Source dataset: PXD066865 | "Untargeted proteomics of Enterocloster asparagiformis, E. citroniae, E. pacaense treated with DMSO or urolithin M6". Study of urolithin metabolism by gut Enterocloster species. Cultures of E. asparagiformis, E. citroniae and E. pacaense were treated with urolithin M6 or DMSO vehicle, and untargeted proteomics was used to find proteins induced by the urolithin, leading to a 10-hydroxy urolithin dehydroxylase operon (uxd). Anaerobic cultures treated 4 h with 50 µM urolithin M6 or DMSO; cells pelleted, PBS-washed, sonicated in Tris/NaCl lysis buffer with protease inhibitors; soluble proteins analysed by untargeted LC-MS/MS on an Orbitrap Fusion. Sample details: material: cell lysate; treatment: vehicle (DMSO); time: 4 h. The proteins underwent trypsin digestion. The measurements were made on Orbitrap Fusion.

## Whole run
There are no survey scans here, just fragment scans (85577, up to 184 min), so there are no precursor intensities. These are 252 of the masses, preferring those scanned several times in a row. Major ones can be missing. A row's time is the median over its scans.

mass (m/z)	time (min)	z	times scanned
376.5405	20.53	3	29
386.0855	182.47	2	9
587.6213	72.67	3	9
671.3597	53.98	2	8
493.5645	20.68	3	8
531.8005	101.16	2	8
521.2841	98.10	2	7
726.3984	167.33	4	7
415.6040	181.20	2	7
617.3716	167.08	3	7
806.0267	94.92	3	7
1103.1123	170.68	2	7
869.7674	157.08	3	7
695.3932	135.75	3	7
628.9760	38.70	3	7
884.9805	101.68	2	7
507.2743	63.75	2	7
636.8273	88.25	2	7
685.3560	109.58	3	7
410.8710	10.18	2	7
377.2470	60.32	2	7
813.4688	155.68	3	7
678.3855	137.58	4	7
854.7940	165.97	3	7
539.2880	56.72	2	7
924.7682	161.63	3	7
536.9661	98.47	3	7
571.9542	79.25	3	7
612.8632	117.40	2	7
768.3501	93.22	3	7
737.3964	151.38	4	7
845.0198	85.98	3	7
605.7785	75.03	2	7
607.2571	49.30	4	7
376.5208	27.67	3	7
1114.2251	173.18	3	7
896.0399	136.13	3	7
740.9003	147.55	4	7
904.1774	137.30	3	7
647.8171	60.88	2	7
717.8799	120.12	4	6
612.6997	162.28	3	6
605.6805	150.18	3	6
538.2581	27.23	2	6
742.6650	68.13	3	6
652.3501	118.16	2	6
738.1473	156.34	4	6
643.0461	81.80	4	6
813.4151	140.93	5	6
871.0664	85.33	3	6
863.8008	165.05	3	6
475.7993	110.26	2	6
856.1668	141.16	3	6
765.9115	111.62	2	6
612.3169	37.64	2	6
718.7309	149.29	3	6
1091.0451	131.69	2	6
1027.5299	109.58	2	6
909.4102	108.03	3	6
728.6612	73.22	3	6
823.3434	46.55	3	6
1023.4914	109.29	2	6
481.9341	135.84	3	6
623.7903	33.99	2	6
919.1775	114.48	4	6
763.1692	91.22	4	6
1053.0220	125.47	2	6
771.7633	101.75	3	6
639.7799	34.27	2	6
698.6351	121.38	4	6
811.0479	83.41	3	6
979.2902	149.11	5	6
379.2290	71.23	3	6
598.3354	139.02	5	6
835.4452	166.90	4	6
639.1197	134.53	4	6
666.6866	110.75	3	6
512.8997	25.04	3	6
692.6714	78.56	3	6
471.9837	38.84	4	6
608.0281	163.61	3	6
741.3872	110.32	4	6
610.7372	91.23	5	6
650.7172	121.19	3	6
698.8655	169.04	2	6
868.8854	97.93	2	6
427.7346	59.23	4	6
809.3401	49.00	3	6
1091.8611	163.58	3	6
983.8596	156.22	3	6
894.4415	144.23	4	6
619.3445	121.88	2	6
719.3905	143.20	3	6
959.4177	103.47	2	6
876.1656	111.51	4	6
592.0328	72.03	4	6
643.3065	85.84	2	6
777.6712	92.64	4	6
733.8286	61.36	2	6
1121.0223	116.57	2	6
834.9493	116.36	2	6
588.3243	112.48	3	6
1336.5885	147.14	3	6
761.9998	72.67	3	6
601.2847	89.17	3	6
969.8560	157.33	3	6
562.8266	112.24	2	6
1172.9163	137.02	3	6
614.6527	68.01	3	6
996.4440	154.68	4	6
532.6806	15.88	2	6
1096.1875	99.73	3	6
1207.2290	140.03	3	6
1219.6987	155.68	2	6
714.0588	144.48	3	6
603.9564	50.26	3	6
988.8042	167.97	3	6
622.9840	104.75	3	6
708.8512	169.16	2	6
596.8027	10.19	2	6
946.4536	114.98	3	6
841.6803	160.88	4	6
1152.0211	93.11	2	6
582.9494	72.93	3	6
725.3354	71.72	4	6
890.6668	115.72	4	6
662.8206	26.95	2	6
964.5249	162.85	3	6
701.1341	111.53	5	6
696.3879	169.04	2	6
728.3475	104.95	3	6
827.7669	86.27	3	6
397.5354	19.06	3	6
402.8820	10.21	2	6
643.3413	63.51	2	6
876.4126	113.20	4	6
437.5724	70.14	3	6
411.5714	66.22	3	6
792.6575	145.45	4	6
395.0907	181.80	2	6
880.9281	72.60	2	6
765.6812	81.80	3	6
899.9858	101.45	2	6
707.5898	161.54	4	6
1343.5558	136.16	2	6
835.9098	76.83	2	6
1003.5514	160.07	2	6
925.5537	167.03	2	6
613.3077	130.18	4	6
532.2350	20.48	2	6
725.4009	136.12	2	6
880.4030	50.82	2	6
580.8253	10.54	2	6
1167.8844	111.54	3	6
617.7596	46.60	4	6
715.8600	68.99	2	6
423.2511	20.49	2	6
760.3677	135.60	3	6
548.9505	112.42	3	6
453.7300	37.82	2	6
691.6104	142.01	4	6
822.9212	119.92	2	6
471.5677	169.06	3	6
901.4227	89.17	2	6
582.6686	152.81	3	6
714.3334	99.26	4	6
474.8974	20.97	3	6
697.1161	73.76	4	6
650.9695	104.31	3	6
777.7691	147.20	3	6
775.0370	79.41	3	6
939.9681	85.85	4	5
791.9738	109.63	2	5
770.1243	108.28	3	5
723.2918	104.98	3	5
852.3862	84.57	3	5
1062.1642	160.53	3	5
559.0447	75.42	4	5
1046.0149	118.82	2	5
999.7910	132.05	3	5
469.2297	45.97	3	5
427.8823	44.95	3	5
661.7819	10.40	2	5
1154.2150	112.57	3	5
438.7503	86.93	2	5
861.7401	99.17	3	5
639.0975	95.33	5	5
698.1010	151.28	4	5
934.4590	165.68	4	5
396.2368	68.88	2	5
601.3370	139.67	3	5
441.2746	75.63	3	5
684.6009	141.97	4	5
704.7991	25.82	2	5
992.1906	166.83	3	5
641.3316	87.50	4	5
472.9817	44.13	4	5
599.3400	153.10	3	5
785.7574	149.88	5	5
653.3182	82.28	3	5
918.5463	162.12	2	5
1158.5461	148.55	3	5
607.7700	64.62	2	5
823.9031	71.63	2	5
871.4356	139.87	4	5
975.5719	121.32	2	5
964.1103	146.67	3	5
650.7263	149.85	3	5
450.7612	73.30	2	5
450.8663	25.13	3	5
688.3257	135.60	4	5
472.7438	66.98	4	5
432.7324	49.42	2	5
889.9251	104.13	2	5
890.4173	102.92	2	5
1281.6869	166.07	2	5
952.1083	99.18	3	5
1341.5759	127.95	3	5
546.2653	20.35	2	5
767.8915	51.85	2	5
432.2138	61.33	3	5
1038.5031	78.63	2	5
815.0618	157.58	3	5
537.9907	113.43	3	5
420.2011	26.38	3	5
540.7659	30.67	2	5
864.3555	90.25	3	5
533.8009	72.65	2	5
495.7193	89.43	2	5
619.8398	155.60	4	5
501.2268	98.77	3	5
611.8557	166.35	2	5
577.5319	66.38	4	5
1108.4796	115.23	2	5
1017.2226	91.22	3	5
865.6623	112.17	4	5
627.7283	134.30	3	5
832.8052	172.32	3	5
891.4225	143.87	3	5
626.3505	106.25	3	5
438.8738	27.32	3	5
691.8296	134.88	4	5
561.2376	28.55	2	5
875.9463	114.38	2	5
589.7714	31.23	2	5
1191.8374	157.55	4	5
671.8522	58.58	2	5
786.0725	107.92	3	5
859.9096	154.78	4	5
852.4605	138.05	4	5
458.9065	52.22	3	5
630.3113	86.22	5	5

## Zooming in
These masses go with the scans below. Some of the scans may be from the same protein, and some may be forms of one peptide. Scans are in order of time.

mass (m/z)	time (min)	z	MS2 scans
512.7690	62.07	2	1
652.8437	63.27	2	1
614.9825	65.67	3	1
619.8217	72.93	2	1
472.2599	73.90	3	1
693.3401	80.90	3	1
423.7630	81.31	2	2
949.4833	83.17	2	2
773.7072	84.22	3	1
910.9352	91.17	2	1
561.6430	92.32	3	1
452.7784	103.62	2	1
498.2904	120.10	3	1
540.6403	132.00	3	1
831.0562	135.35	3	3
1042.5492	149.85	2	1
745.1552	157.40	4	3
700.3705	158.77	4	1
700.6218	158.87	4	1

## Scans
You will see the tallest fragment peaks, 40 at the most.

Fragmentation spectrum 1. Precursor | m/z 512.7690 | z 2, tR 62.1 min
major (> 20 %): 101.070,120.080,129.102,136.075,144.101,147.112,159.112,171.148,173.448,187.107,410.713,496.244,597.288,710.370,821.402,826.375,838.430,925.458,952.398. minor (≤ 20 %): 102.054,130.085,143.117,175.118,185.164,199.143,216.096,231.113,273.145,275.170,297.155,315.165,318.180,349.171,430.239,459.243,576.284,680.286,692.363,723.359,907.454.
Fragment annotation: 147.112 = y(1) | 349.171 = y(3) | 496.244 = y(4) | 597.288 = y(5) | 710.370 = y(6) | 838.430 = y(7) | 925.458 = y(8) | 187.107 = b(2) | 315.165 = b(3) | 129.102 = y(1)-H2O | 130.085 = y(1)-NH3 | 692.363 = y(6)-H2O | 821.402 = y(7)-NH3 | 410.713 = y(7)-H2O(2+) | 907.454 = y(8)-H2O | 297.155 = b(3)-H2O | 159.112 = a(2) | 216.096 = int. SQ | 101.070 = immonium Q | 120.080 = immonium F
Call: VSQITFSDK, probability 99%
Protein: Lon protease (lon, A0A3E2VFF3, Enterocloster citroniae)

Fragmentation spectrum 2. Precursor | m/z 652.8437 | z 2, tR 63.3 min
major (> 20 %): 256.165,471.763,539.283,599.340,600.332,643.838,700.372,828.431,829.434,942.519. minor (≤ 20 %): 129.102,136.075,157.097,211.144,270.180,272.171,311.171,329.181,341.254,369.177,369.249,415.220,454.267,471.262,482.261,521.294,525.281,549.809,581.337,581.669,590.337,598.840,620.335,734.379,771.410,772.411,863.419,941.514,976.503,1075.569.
Fragment annotation: 620.335 = y(6) | 734.379 = y(7) | 863.419 = y(8) | 976.503 = y(9) | 1075.569 = y(10) | 329.181 = b(3) | 311.171 = b(3)-H2O | 643.838 = p-H2O(2+)
Call: QTVLENSSLSAR, probability 90%
Protein: Lon protease (lon, A0A3E2VFF3, Enterocloster citroniae)

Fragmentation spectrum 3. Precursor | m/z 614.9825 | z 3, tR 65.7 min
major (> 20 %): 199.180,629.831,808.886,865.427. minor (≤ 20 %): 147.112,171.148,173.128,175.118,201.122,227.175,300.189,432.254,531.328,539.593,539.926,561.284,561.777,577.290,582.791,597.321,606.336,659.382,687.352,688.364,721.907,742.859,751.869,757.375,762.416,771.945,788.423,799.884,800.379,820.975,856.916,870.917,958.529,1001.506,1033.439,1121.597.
Fragment annotation: 175.118 = y(1) | 432.254 = y(3) | 531.328 = y(4) | 659.382 = y(5) | 788.423 = y(6) | 958.529 = y(8) | 1121.597 = y(9) | 629.831 = y(10)(2+) | 687.352 = y(11)(2+) | 751.869 = y(12)(2+) | 808.886 = y(13)(2+) | 539.593 = y(13)(3+) | 865.427 = y(14)(2+) | 577.290 = y(14)(3+) | 227.175 = b(2) | 742.859 = y(12)-H2O(2+) | 799.884 = y(13)-H2O(2+) | 800.379 = y(13)-NH3(2+) | 856.916 = y(14)-NH3(2+) | 199.180 = a(2) | 539.926 = y(13)(3+) 13C
Call: ILNEDHYGLEQVKER, probability 99%
Protein: Lon protease (lon, A0A3E2VFF3, Enterocloster citroniae)

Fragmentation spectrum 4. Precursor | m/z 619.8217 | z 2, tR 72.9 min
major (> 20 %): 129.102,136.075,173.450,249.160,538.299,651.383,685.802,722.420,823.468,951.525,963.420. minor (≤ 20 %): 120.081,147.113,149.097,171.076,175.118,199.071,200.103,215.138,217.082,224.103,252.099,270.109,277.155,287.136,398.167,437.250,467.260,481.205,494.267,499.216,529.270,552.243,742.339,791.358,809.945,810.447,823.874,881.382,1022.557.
Fragment annotation: 175.118 = y(1) | 437.250 = y(3) | 538.299 = y(4) | 651.383 = y(5) | 722.420 = y(6) | 823.468 = y(7) | 951.525 = y(8) | 1022.557 = y(9) | 217.082 = b(2) | 467.260 = y(8)-H2O(2+) | 199.071 = b(2)-H2O | 270.109 = b(3)-H2O | 398.167 = b(4)-H2O | 499.216 = b(5)-H2O | 200.103 = int. AQ | 215.138 = int. LT | 287.136 = int. SAQ | 136.075 = immonium Y
Call: ESAQTALTYVR, probability 99%
Protein: Lon protease (lon, A0A3E2VFF3, Enterocloster citroniae)

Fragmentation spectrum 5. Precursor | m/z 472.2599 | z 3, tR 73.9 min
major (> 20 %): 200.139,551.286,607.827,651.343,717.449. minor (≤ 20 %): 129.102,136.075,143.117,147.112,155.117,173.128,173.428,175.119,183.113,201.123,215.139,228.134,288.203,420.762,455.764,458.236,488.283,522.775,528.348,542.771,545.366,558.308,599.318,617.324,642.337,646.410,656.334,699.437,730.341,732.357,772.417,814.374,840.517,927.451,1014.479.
Fragment annotation: 175.119 = y(1) | 288.203 = y(2) | 488.283 = y(4) | 617.324 = y(5) | 732.357 = y(6) | 522.775 = y(9)(2+) | 551.286 = y(10)(2+) | 607.827 = y(11)(2+) | 651.343 = y(12)(2+) | 201.123 = b(2) | 599.318 = y(5)-H2O | 542.771 = y(10)-NH3(2+) | 642.337 = y(12)-H2O(2+) | 183.113 = b(2)-H2O | 173.128 = a(2) | 228.134 = int. LGG
Call: ISLGGVRDEAEIR, probability 99%
Protein: Lon protease (lon, A0A3E2VFF3, Enterocloster citroniae)

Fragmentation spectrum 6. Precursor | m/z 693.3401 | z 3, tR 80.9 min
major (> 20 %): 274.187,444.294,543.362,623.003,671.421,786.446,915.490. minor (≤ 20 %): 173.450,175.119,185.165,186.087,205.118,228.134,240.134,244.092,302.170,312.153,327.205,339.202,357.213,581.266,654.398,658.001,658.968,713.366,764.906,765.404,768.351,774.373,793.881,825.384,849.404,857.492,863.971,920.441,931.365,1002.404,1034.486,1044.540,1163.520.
Fragment annotation: 175.119 = y(1) | 274.187 = y(2) | 444.294 = y(4) | 543.362 = y(5) | 671.421 = y(6) | 786.446 = y(7) | 915.490 = y(8) | 1044.540 = y(9) | 357.213 = b(3) | 849.404 = b(7) | 920.441 = b(8) | 1034.486 = b(9) | 1163.520 = b(10) | 654.398 = y(6)-NH3 | 240.134 = b(2)-H2O | 339.202 = b(3)-H2O | 186.087 = int. AN | 228.134 = int. QV | 244.092 = int. NE
Call: EKVTFEDANEEDQVGIVR, probability 99%
Protein: Lon protease (lon, A0A3E2VFF3, Enterocloster citroniae)

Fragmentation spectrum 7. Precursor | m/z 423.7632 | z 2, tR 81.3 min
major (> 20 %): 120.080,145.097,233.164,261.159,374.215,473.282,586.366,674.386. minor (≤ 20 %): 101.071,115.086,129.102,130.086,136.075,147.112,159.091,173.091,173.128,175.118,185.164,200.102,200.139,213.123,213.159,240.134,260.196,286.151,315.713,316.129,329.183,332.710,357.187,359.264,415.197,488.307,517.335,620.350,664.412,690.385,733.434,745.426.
Fragment annotation: 175.118 = y(1) | 374.215 = y(3) | 473.282 = y(4) | 586.366 = y(5) | 733.434 = y(6) | 261.159 = b(2) | 286.151 = y(2)-NH3 | 357.187 = y(3)-NH3 | 233.164 = a(2) | 185.164 = int. LV-CO | 200.102 = int. AQ | 213.159 = int. LV | 101.071 = immonium Q | 120.080 = immonium F
Call: LFLVAQR, probability 90%
Protein: Lon protease (lon, A0A3E2VFF3, Enterocloster citroniae)

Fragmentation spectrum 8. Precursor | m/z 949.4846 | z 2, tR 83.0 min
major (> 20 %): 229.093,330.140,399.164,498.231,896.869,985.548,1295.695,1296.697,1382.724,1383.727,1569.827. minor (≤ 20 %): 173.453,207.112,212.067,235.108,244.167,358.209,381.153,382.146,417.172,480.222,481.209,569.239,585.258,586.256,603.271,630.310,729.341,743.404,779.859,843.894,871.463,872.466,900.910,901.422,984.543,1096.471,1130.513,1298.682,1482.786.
Fragment annotation: 244.167 = y(2) | 358.209 = y(3) | 743.404 = y(7) | 871.463 = y(8) | 984.543 = y(9) | 1295.695 = y(12) | 1382.724 = y(13) | 229.093 = b(2) | 330.140 = b(3) | 417.172 = b(4) | 603.271 = b(6) | 212.067 = b(2)-NH3 | 399.164 = b(4)-H2O | 498.231 = b(5)-H2O | 585.258 = b(6)-H2O
Call: NNTSVSPDVIQSANLNPK, probability 99%
Protein: Chromosomal replication initiator protein DnaA (dnaA, C0CT02, [Clostridium] asparagiforme)

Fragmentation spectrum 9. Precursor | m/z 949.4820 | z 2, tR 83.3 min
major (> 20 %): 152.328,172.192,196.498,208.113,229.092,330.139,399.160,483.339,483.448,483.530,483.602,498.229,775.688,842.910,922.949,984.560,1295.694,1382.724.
The same precursor as scan 8 and at about the same time. Shared peaks include that scan's b(2), b(3), y(12) and y(13).
Fragment annotation: 1295.694 = y(12) | 1382.724 = y(13) | 229.092 = b(2) | 330.139 = b(3) | 399.160 = b(4)-H2O | 498.229 = b(5)-H2O
Call: NNTSVSPDVIQSANLNPK, probability 90%
Protein: Chromosomal replication initiator protein DnaA (dnaA, C0CT02, [Clostridium] asparagiforme)

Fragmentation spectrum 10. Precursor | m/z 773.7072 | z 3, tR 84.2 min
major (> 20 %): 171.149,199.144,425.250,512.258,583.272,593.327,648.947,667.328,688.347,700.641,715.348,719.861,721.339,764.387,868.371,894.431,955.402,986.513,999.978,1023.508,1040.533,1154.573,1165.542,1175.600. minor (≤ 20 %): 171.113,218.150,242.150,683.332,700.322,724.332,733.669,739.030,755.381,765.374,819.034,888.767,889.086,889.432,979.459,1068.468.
Fragment annotation: 868.371 = y(7) | 955.402 = y(8) | 1068.468 = y(9) | 1165.542 = y(10) | 583.272 = y(10)(2+) | 1040.533 = b(9) | 1154.573 = b(10) | 1023.508 = b(9)-NH3 | 512.258 = b(9)-NH3(2+)
Call: VIRQELGEDNPLSDADEYQK, probability 90%
Protein: a variant or close relative of Lon protease (lon, A0A3E2VFF3, Enterocloster citroniae)

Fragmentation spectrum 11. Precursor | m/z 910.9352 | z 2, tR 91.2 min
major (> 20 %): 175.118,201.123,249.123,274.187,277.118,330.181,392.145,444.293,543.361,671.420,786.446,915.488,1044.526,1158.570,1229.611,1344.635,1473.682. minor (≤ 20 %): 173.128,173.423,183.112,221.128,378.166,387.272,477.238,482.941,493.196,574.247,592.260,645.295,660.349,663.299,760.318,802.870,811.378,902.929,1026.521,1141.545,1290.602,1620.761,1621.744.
Against scan 6, the neutral mass is about 257.14 Da lighter. Shared peaks include that scan's y(1), y(2), y(4), y(5), y(6), y(7), y(8) and y(9). Shifted by that mass: that scan's b(7) to 592.260 (b(5) here), b(8) to 663.299 (b(6) here).
Fragment annotation: 175.118 = y(1) | 274.187 = y(2) | 387.272 = y(3) | 444.293 = y(4) | 543.361 = y(5) | 671.420 = y(6) | 786.446 = y(7) | 915.488 = y(8) | 1044.526 = y(9) | 1158.570 = y(10) | 1229.611 = y(11) | 1344.635 = y(12) | 1473.682 = y(13) | 1620.761 = y(14) | 201.123 = b(2) | 477.238 = b(4) | 592.260 = b(5) | 663.299 = b(6) | 1026.521 = y(9)-H2O | 1141.545 = y(10)-NH3 | 183.112 = b(2)-H2O | 330.181 = b(3)-H2O | 574.247 = b(5)-H2O | 645.295 = b(6)-H2O | 760.318 = b(7)-NH3 | 173.128 = a(2) | 221.128 = int. TF-CO | 249.123 = int. TF | 277.118 = int. FE | 378.166 = int. TFE | 392.145 = int. FED | 493.196 = int. TFED
Call: VTFEDANEEDQVGIVR, probability 99%
Protein: Lon protease (lon, A0A3E2VFF3, Enterocloster citroniae)

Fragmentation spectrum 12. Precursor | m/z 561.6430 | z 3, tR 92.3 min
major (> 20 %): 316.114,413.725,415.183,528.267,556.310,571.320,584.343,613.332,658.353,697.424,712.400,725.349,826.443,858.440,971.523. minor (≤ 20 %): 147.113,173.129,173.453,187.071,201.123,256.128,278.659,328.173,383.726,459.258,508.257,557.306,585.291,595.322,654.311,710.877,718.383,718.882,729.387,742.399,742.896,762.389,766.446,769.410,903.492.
Fragment annotation: 147.113 = y(1) | 459.258 = y(5) | 556.310 = y(6) | 278.659 = y(6)(2+) | 613.332 = y(7) | 712.400 = y(8) | 584.343 = b(6) | 697.424 = b(7) | 858.440 = b(8) | 971.523 = b(9) | 595.322 = y(7)-H2O | 256.128 = int. PGT
Call: KGTSPIIC[+58.0055]LVGPPGTGK, probability 90%
Protein: Lon protease (lon, A0A3E2VFF3, Enterocloster citroniae)

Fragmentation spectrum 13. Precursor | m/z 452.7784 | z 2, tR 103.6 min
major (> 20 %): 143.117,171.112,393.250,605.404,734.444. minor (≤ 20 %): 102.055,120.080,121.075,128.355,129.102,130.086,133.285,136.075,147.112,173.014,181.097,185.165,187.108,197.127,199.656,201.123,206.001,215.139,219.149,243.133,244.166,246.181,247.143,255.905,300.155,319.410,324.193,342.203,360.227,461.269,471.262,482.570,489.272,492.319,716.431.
Fragment annotation: 147.112 = y(1) | 246.181 = y(2) | 393.250 = y(3) | 492.319 = y(4) | 605.404 = y(5) | 734.444 = y(6) | 171.112 = b(2) | 300.155 = b(3) | 129.102 = y(1)-H2O | 130.086 = y(1)-NH3 | 716.431 = y(6)-H2O | 143.117 = a(2) | 215.139 = int. LE-CO | 219.149 = int. VF-CO | 243.133 = int. LE | 247.143 = int. VF | 324.193 = int. EIV-H2O | 342.203 = int. EIV | 360.227 = int. IVF | 489.272 = int. EIVF | 102.055 = immonium E | 120.080 = immonium F
Call: GLEIVFVK, probability 99%
Protein: Lon protease (lon, A0A3E2VFF3, Enterocloster citroniae)

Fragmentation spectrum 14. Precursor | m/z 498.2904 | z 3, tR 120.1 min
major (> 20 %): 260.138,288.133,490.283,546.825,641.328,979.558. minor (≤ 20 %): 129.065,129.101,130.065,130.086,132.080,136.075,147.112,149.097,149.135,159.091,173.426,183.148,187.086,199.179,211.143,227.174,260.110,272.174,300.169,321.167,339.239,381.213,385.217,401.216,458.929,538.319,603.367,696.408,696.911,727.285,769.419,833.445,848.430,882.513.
Fragment annotation: 147.112 = y(1) | 381.213 = y(3) | 641.328 = y(5) | 321.167 = y(5)(2+) | 769.419 = y(6) | 385.217 = y(6)(2+) | 882.513 = y(7) | 979.558 = y(8) | 490.283 = y(8)(2+) | 546.825 = y(9)(2+) | 603.367 = y(10)(2+) | 696.408 = y(11)(2+) | 288.133 = b(2) | 401.216 = b(3) | 129.101 = y(1)-H2O | 130.086 = y(1)-NH3 | 538.319 = y(9)-NH3(2+) | 260.138 = a(2) | 183.148 = int. LP-CO | 199.179 = int. LL-CO | 211.143 = int. LP | 227.174 = int. LL | 272.174 = int. WL-CO | 300.169 = int. WL | 339.239 = int. PLK | 136.075 = immonium Y | 159.091 = immonium W | 696.911 = y(11)(2+) 13C
Call: TWLLPLKPYSFK, probability 99%
Protein: Chromosomal replication initiator protein DnaA (dnaA, C0CT02, [Clostridium] asparagiforme)

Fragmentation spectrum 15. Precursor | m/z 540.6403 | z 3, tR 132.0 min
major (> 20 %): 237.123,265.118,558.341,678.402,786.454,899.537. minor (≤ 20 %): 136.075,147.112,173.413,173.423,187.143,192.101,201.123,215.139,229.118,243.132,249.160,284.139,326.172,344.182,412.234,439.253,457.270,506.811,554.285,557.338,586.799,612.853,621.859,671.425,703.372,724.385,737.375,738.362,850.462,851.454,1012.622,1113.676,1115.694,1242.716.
Fragment annotation: 147.112 = y(1) | 558.341 = y(4) | 671.425 = y(5) | 786.454 = y(6) | 899.537 = y(7) | 1012.622 = y(8) | 506.811 = y(8)(2+) | 1113.676 = y(9) | 557.338 = y(9)(2+) | 1242.716 = y(10) | 621.859 = y(10)(2+) | 678.402 = y(11)(2+) | 265.118 = b(2) | 612.853 = y(10)-H2O(2+) | 703.372 = b(6)-H2O | 237.123 = a(2) | 187.143 = int. TL-CO | 201.123 = int. LD-CO | 215.139 = int. TL | 229.118 = int. LD | 243.132 = int. IE | 284.139 = int. PW | 326.172 = int. DLP | 344.182 = int. IET | 412.234 = int. PWK | 439.253 = int. LDLP | 457.270 = int. IETL | 136.075 = immonium Y
Call: TYIETLLDLPWKK, probability 99%
Protein: Lon protease (lon, A0A3E2VFF3, Enterocloster citroniae)

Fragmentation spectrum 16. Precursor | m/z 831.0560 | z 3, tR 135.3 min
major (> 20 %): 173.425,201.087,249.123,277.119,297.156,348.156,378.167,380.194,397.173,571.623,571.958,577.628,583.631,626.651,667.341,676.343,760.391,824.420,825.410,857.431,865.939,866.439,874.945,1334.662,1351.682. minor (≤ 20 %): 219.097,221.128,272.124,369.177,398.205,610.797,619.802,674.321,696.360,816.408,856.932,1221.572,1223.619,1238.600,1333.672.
Fragment annotation: no assignments
Call: not identified

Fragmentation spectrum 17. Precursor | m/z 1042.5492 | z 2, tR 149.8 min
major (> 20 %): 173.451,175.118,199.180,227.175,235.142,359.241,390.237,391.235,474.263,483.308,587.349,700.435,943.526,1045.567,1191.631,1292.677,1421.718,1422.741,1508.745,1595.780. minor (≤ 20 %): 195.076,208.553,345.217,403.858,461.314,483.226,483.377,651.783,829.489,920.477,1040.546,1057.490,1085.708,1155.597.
Fragment annotation: 175.118 = y(1) | 359.241 = y(3) | 474.263 = y(4) | 587.349 = y(5) | 700.435 = y(6) | 829.489 = y(7) | 943.526 = y(8) | 1191.631 = y(10) | 1292.677 = y(11) | 1421.718 = y(12) | 1508.745 = y(13) | 1595.780 = y(14) | 227.175 = b(2) | 390.237 = b(3) | 1040.546 = b(9) | 199.180 = a(2)
Call: ILYVSSETFTNELIDAIR, probability 99%
Protein: Chromosomal replication initiator protein DnaA (dnaA, C0CT02, [Clostridium] asparagiforme)

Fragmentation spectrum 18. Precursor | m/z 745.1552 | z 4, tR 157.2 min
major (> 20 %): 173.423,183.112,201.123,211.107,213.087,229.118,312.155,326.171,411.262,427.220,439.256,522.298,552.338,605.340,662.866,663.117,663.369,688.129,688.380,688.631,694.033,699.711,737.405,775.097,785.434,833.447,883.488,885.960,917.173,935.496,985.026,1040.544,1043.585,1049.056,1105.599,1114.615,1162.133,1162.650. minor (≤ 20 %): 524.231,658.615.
Fragment annotation: 605.340 = y(5) | 833.447 = y(7) | 1043.585 = y(9) | 522.298 = y(9)(2+) | 1114.615 = y(10) | 885.960 = y(16)(2+) | 935.496 = y(17)(2+) | 985.026 = y(18)(2+) | 1049.056 = y(19)(2+) | 699.711 = y(19)(3+) | 1105.599 = y(20)(2+) | 737.405 = y(20)(3+) | 1162.133 = y(21)(2+) | 775.097 = y(21)(3+) | 883.488 = y(24)(3+) | 662.866 = y(24)(4+) | 917.173 = y(25)(3+) | 688.129 = y(25)(4+) | 229.118 = b(2) | 427.220 = b(4) | 1040.544 = y(19)-NH3(2+) | 211.107 = b(2)-H2O | 312.155 = b(3)-H2O | 524.231 = b(5)-H2O | 201.123 = a(2) | 213.087 = int. PD | 326.171 = int. PDL | 439.256 = int. PDLI | 552.338 = int. PDLII | 663.117 = y(24)(4+) 13C | 663.369 = y(24)(4+) 13C2 | 688.380 = y(25)(4+) 13C | 688.631 = y(25)(4+) 13C2
Call: EVTPDLIIQVVSDHFGLAPLDISSQKR, probability 99%
Protein: Chromosomal replication initiator protein DnaA (dnaA, C0CT02, [Clostridium] asparagiforme)

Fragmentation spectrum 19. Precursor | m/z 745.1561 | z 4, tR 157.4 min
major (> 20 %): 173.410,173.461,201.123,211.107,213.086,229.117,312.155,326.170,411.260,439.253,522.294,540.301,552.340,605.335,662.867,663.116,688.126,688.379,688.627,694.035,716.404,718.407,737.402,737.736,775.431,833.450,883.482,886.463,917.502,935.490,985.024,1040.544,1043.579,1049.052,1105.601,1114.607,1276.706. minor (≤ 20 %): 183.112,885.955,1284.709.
Same precursor as scan 18 and at about the same time. Shared peaks include scan 18's y(17)(2+), y(18)(2+), y(19)(2+), y(20)(2+), y(20)(3+), y(24)(3+), y(24)(4+) and y(25)(4+).
Fragment annotation: 605.335 = y(5) | 833.450 = y(7) | 1043.579 = y(9) | 522.294 = y(9)(2+) | 1114.607 = y(10) | 1284.709 = y(12) | 716.404 = y(13)(2+) | 885.955 = y(16)(2+) | 935.490 = y(17)(2+) | 985.024 = y(18)(2+) | 1049.052 = y(19)(2+) | 1105.601 = y(20)(2+) | 737.402 = y(20)(3+) | 883.482 = y(24)(3+) | 662.867 = y(24)(4+) | 688.126 = y(25)(4+) | 229.117 = b(2) | 1040.544 = y(19)-NH3(2+) | 211.107 = b(2)-H2O | 312.155 = b(3)-H2O | 1276.706 = b(12)-H2O | 201.123 = a(2) | 213.086 = int. PD | 326.170 = int. PDL | 439.253 = int. PDLI | 552.340 = int. PDLII | 663.116 = y(24)(4+) 13C | 688.379 = y(25)(4+) 13C | 688.627 = y(25)(4+) 13C2 | 737.736 = y(20)(3+) 13C | 886.463 = y(16)(2+) 13C
Call: EVTPDLIIQVVSDHFGLAPLDISSQKR, probability 99%
Protein: Chromosomal replication initiator protein DnaA (dnaA, C0CT02, [Clostridium] asparagiforme)

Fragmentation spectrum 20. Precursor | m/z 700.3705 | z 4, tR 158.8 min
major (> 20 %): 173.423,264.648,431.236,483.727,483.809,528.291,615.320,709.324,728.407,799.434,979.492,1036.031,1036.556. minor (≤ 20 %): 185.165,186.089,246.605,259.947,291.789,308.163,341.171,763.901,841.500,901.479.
Fragment annotation: 431.236 = y(4) | 528.291 = y(5) | 264.648 = y(5)(2+) | 615.320 = y(6) | 308.163 = y(6)(2+) | 728.407 = y(7) | 841.500 = y(8) | 763.901 = y(14)(2+) | 799.434 = y(15)(2+) | 979.492 = b(17)(2+) | 1036.031 = b(18)(2+)
Call: LNKC[+58.0055]DITLELAEEALKDIISPGAQR, probability 90%
Protein: Chromosomal replication initiator protein DnaA (dnaA, C0CT02, [Clostridium] asparagiforme)

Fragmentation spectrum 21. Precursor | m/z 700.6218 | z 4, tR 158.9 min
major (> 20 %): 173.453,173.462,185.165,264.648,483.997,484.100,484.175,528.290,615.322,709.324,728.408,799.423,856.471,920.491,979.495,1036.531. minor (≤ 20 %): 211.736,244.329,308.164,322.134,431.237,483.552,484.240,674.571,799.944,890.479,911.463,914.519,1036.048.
Fragment annotation: 431.237 = y(4) | 528.290 = y(5) | 264.648 = y(5)(2+) | 615.322 = y(6) | 308.164 = y(6)(2+) | 728.408 = y(7) | 799.423 = y(15)(2+) | 920.491 = y(17)(2+) | 979.495 = b(17)(2+) | 1036.048 = b(18)(2+)
Call: LNKC[+58.0055]DITLELAEEALKDIISPGAQR at M+1, probability 90%
Protein: Chromosomal replication initiator protein DnaA (dnaA, C0CT02, [Clostridium] asparagiforme)

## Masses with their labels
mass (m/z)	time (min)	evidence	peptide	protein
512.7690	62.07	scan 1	VSQITFSDK	lon
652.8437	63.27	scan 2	QTVLENSSLSAR	lon
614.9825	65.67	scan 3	ILNEDHYGLEQVKER	lon
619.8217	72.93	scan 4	ESAQTALTYVR	lon
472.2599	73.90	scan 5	ISLGGVRDEAEIR	lon
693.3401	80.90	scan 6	EKVTFEDANEEDQVGIVR	lon
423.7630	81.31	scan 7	LFLVAQR	lon
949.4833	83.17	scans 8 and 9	NNTSVSPDVIQSANLNPK	dnaA
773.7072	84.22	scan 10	VIRQELGEDNPLSDADEYQK	a variant or close relative of lon
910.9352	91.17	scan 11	VTFEDANEEDQVGIVR	lon
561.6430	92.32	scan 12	KGTSPIIC[+58.0055]LVGPPGTGK	lon
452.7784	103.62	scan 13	GLEIVFVK	lon
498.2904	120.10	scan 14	TWLLPLKPYSFK	dnaA
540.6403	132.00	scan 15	TYIETLLDLPWKK	lon
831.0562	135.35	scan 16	no label	-
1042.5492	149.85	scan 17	ILYVSSETFTNELIDAIR	dnaA
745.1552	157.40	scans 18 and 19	EVTPDLIIQVVSDHFGLAPLDISSQKR	dnaA
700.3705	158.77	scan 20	LNKC[+58.0055]DITLELAEEALKDIISPGAQR	dnaA
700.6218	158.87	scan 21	LNKC[+58.0055]DITLELAEEALKDIISPGAQR at M+1	dnaA

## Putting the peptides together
- Scans 1, 2, 3, 4, 5, 6, 7, 10, 11, 12, 13 and 15: 12 peptides of Lon protease (lon, A0A3E2VFF3, Enterocloster citroniae) or of its close relatives.
- Scans 8, 9, 14, 17, 18, 19, 20 and 21: 5 peptides of Chromosomal replication initiator protein DnaA (dnaA, C0CT02, [Clostridium] asparagiforme). These scans cover residues 29-40, 102-119, 182-199 and 336-387 of its 456 residues.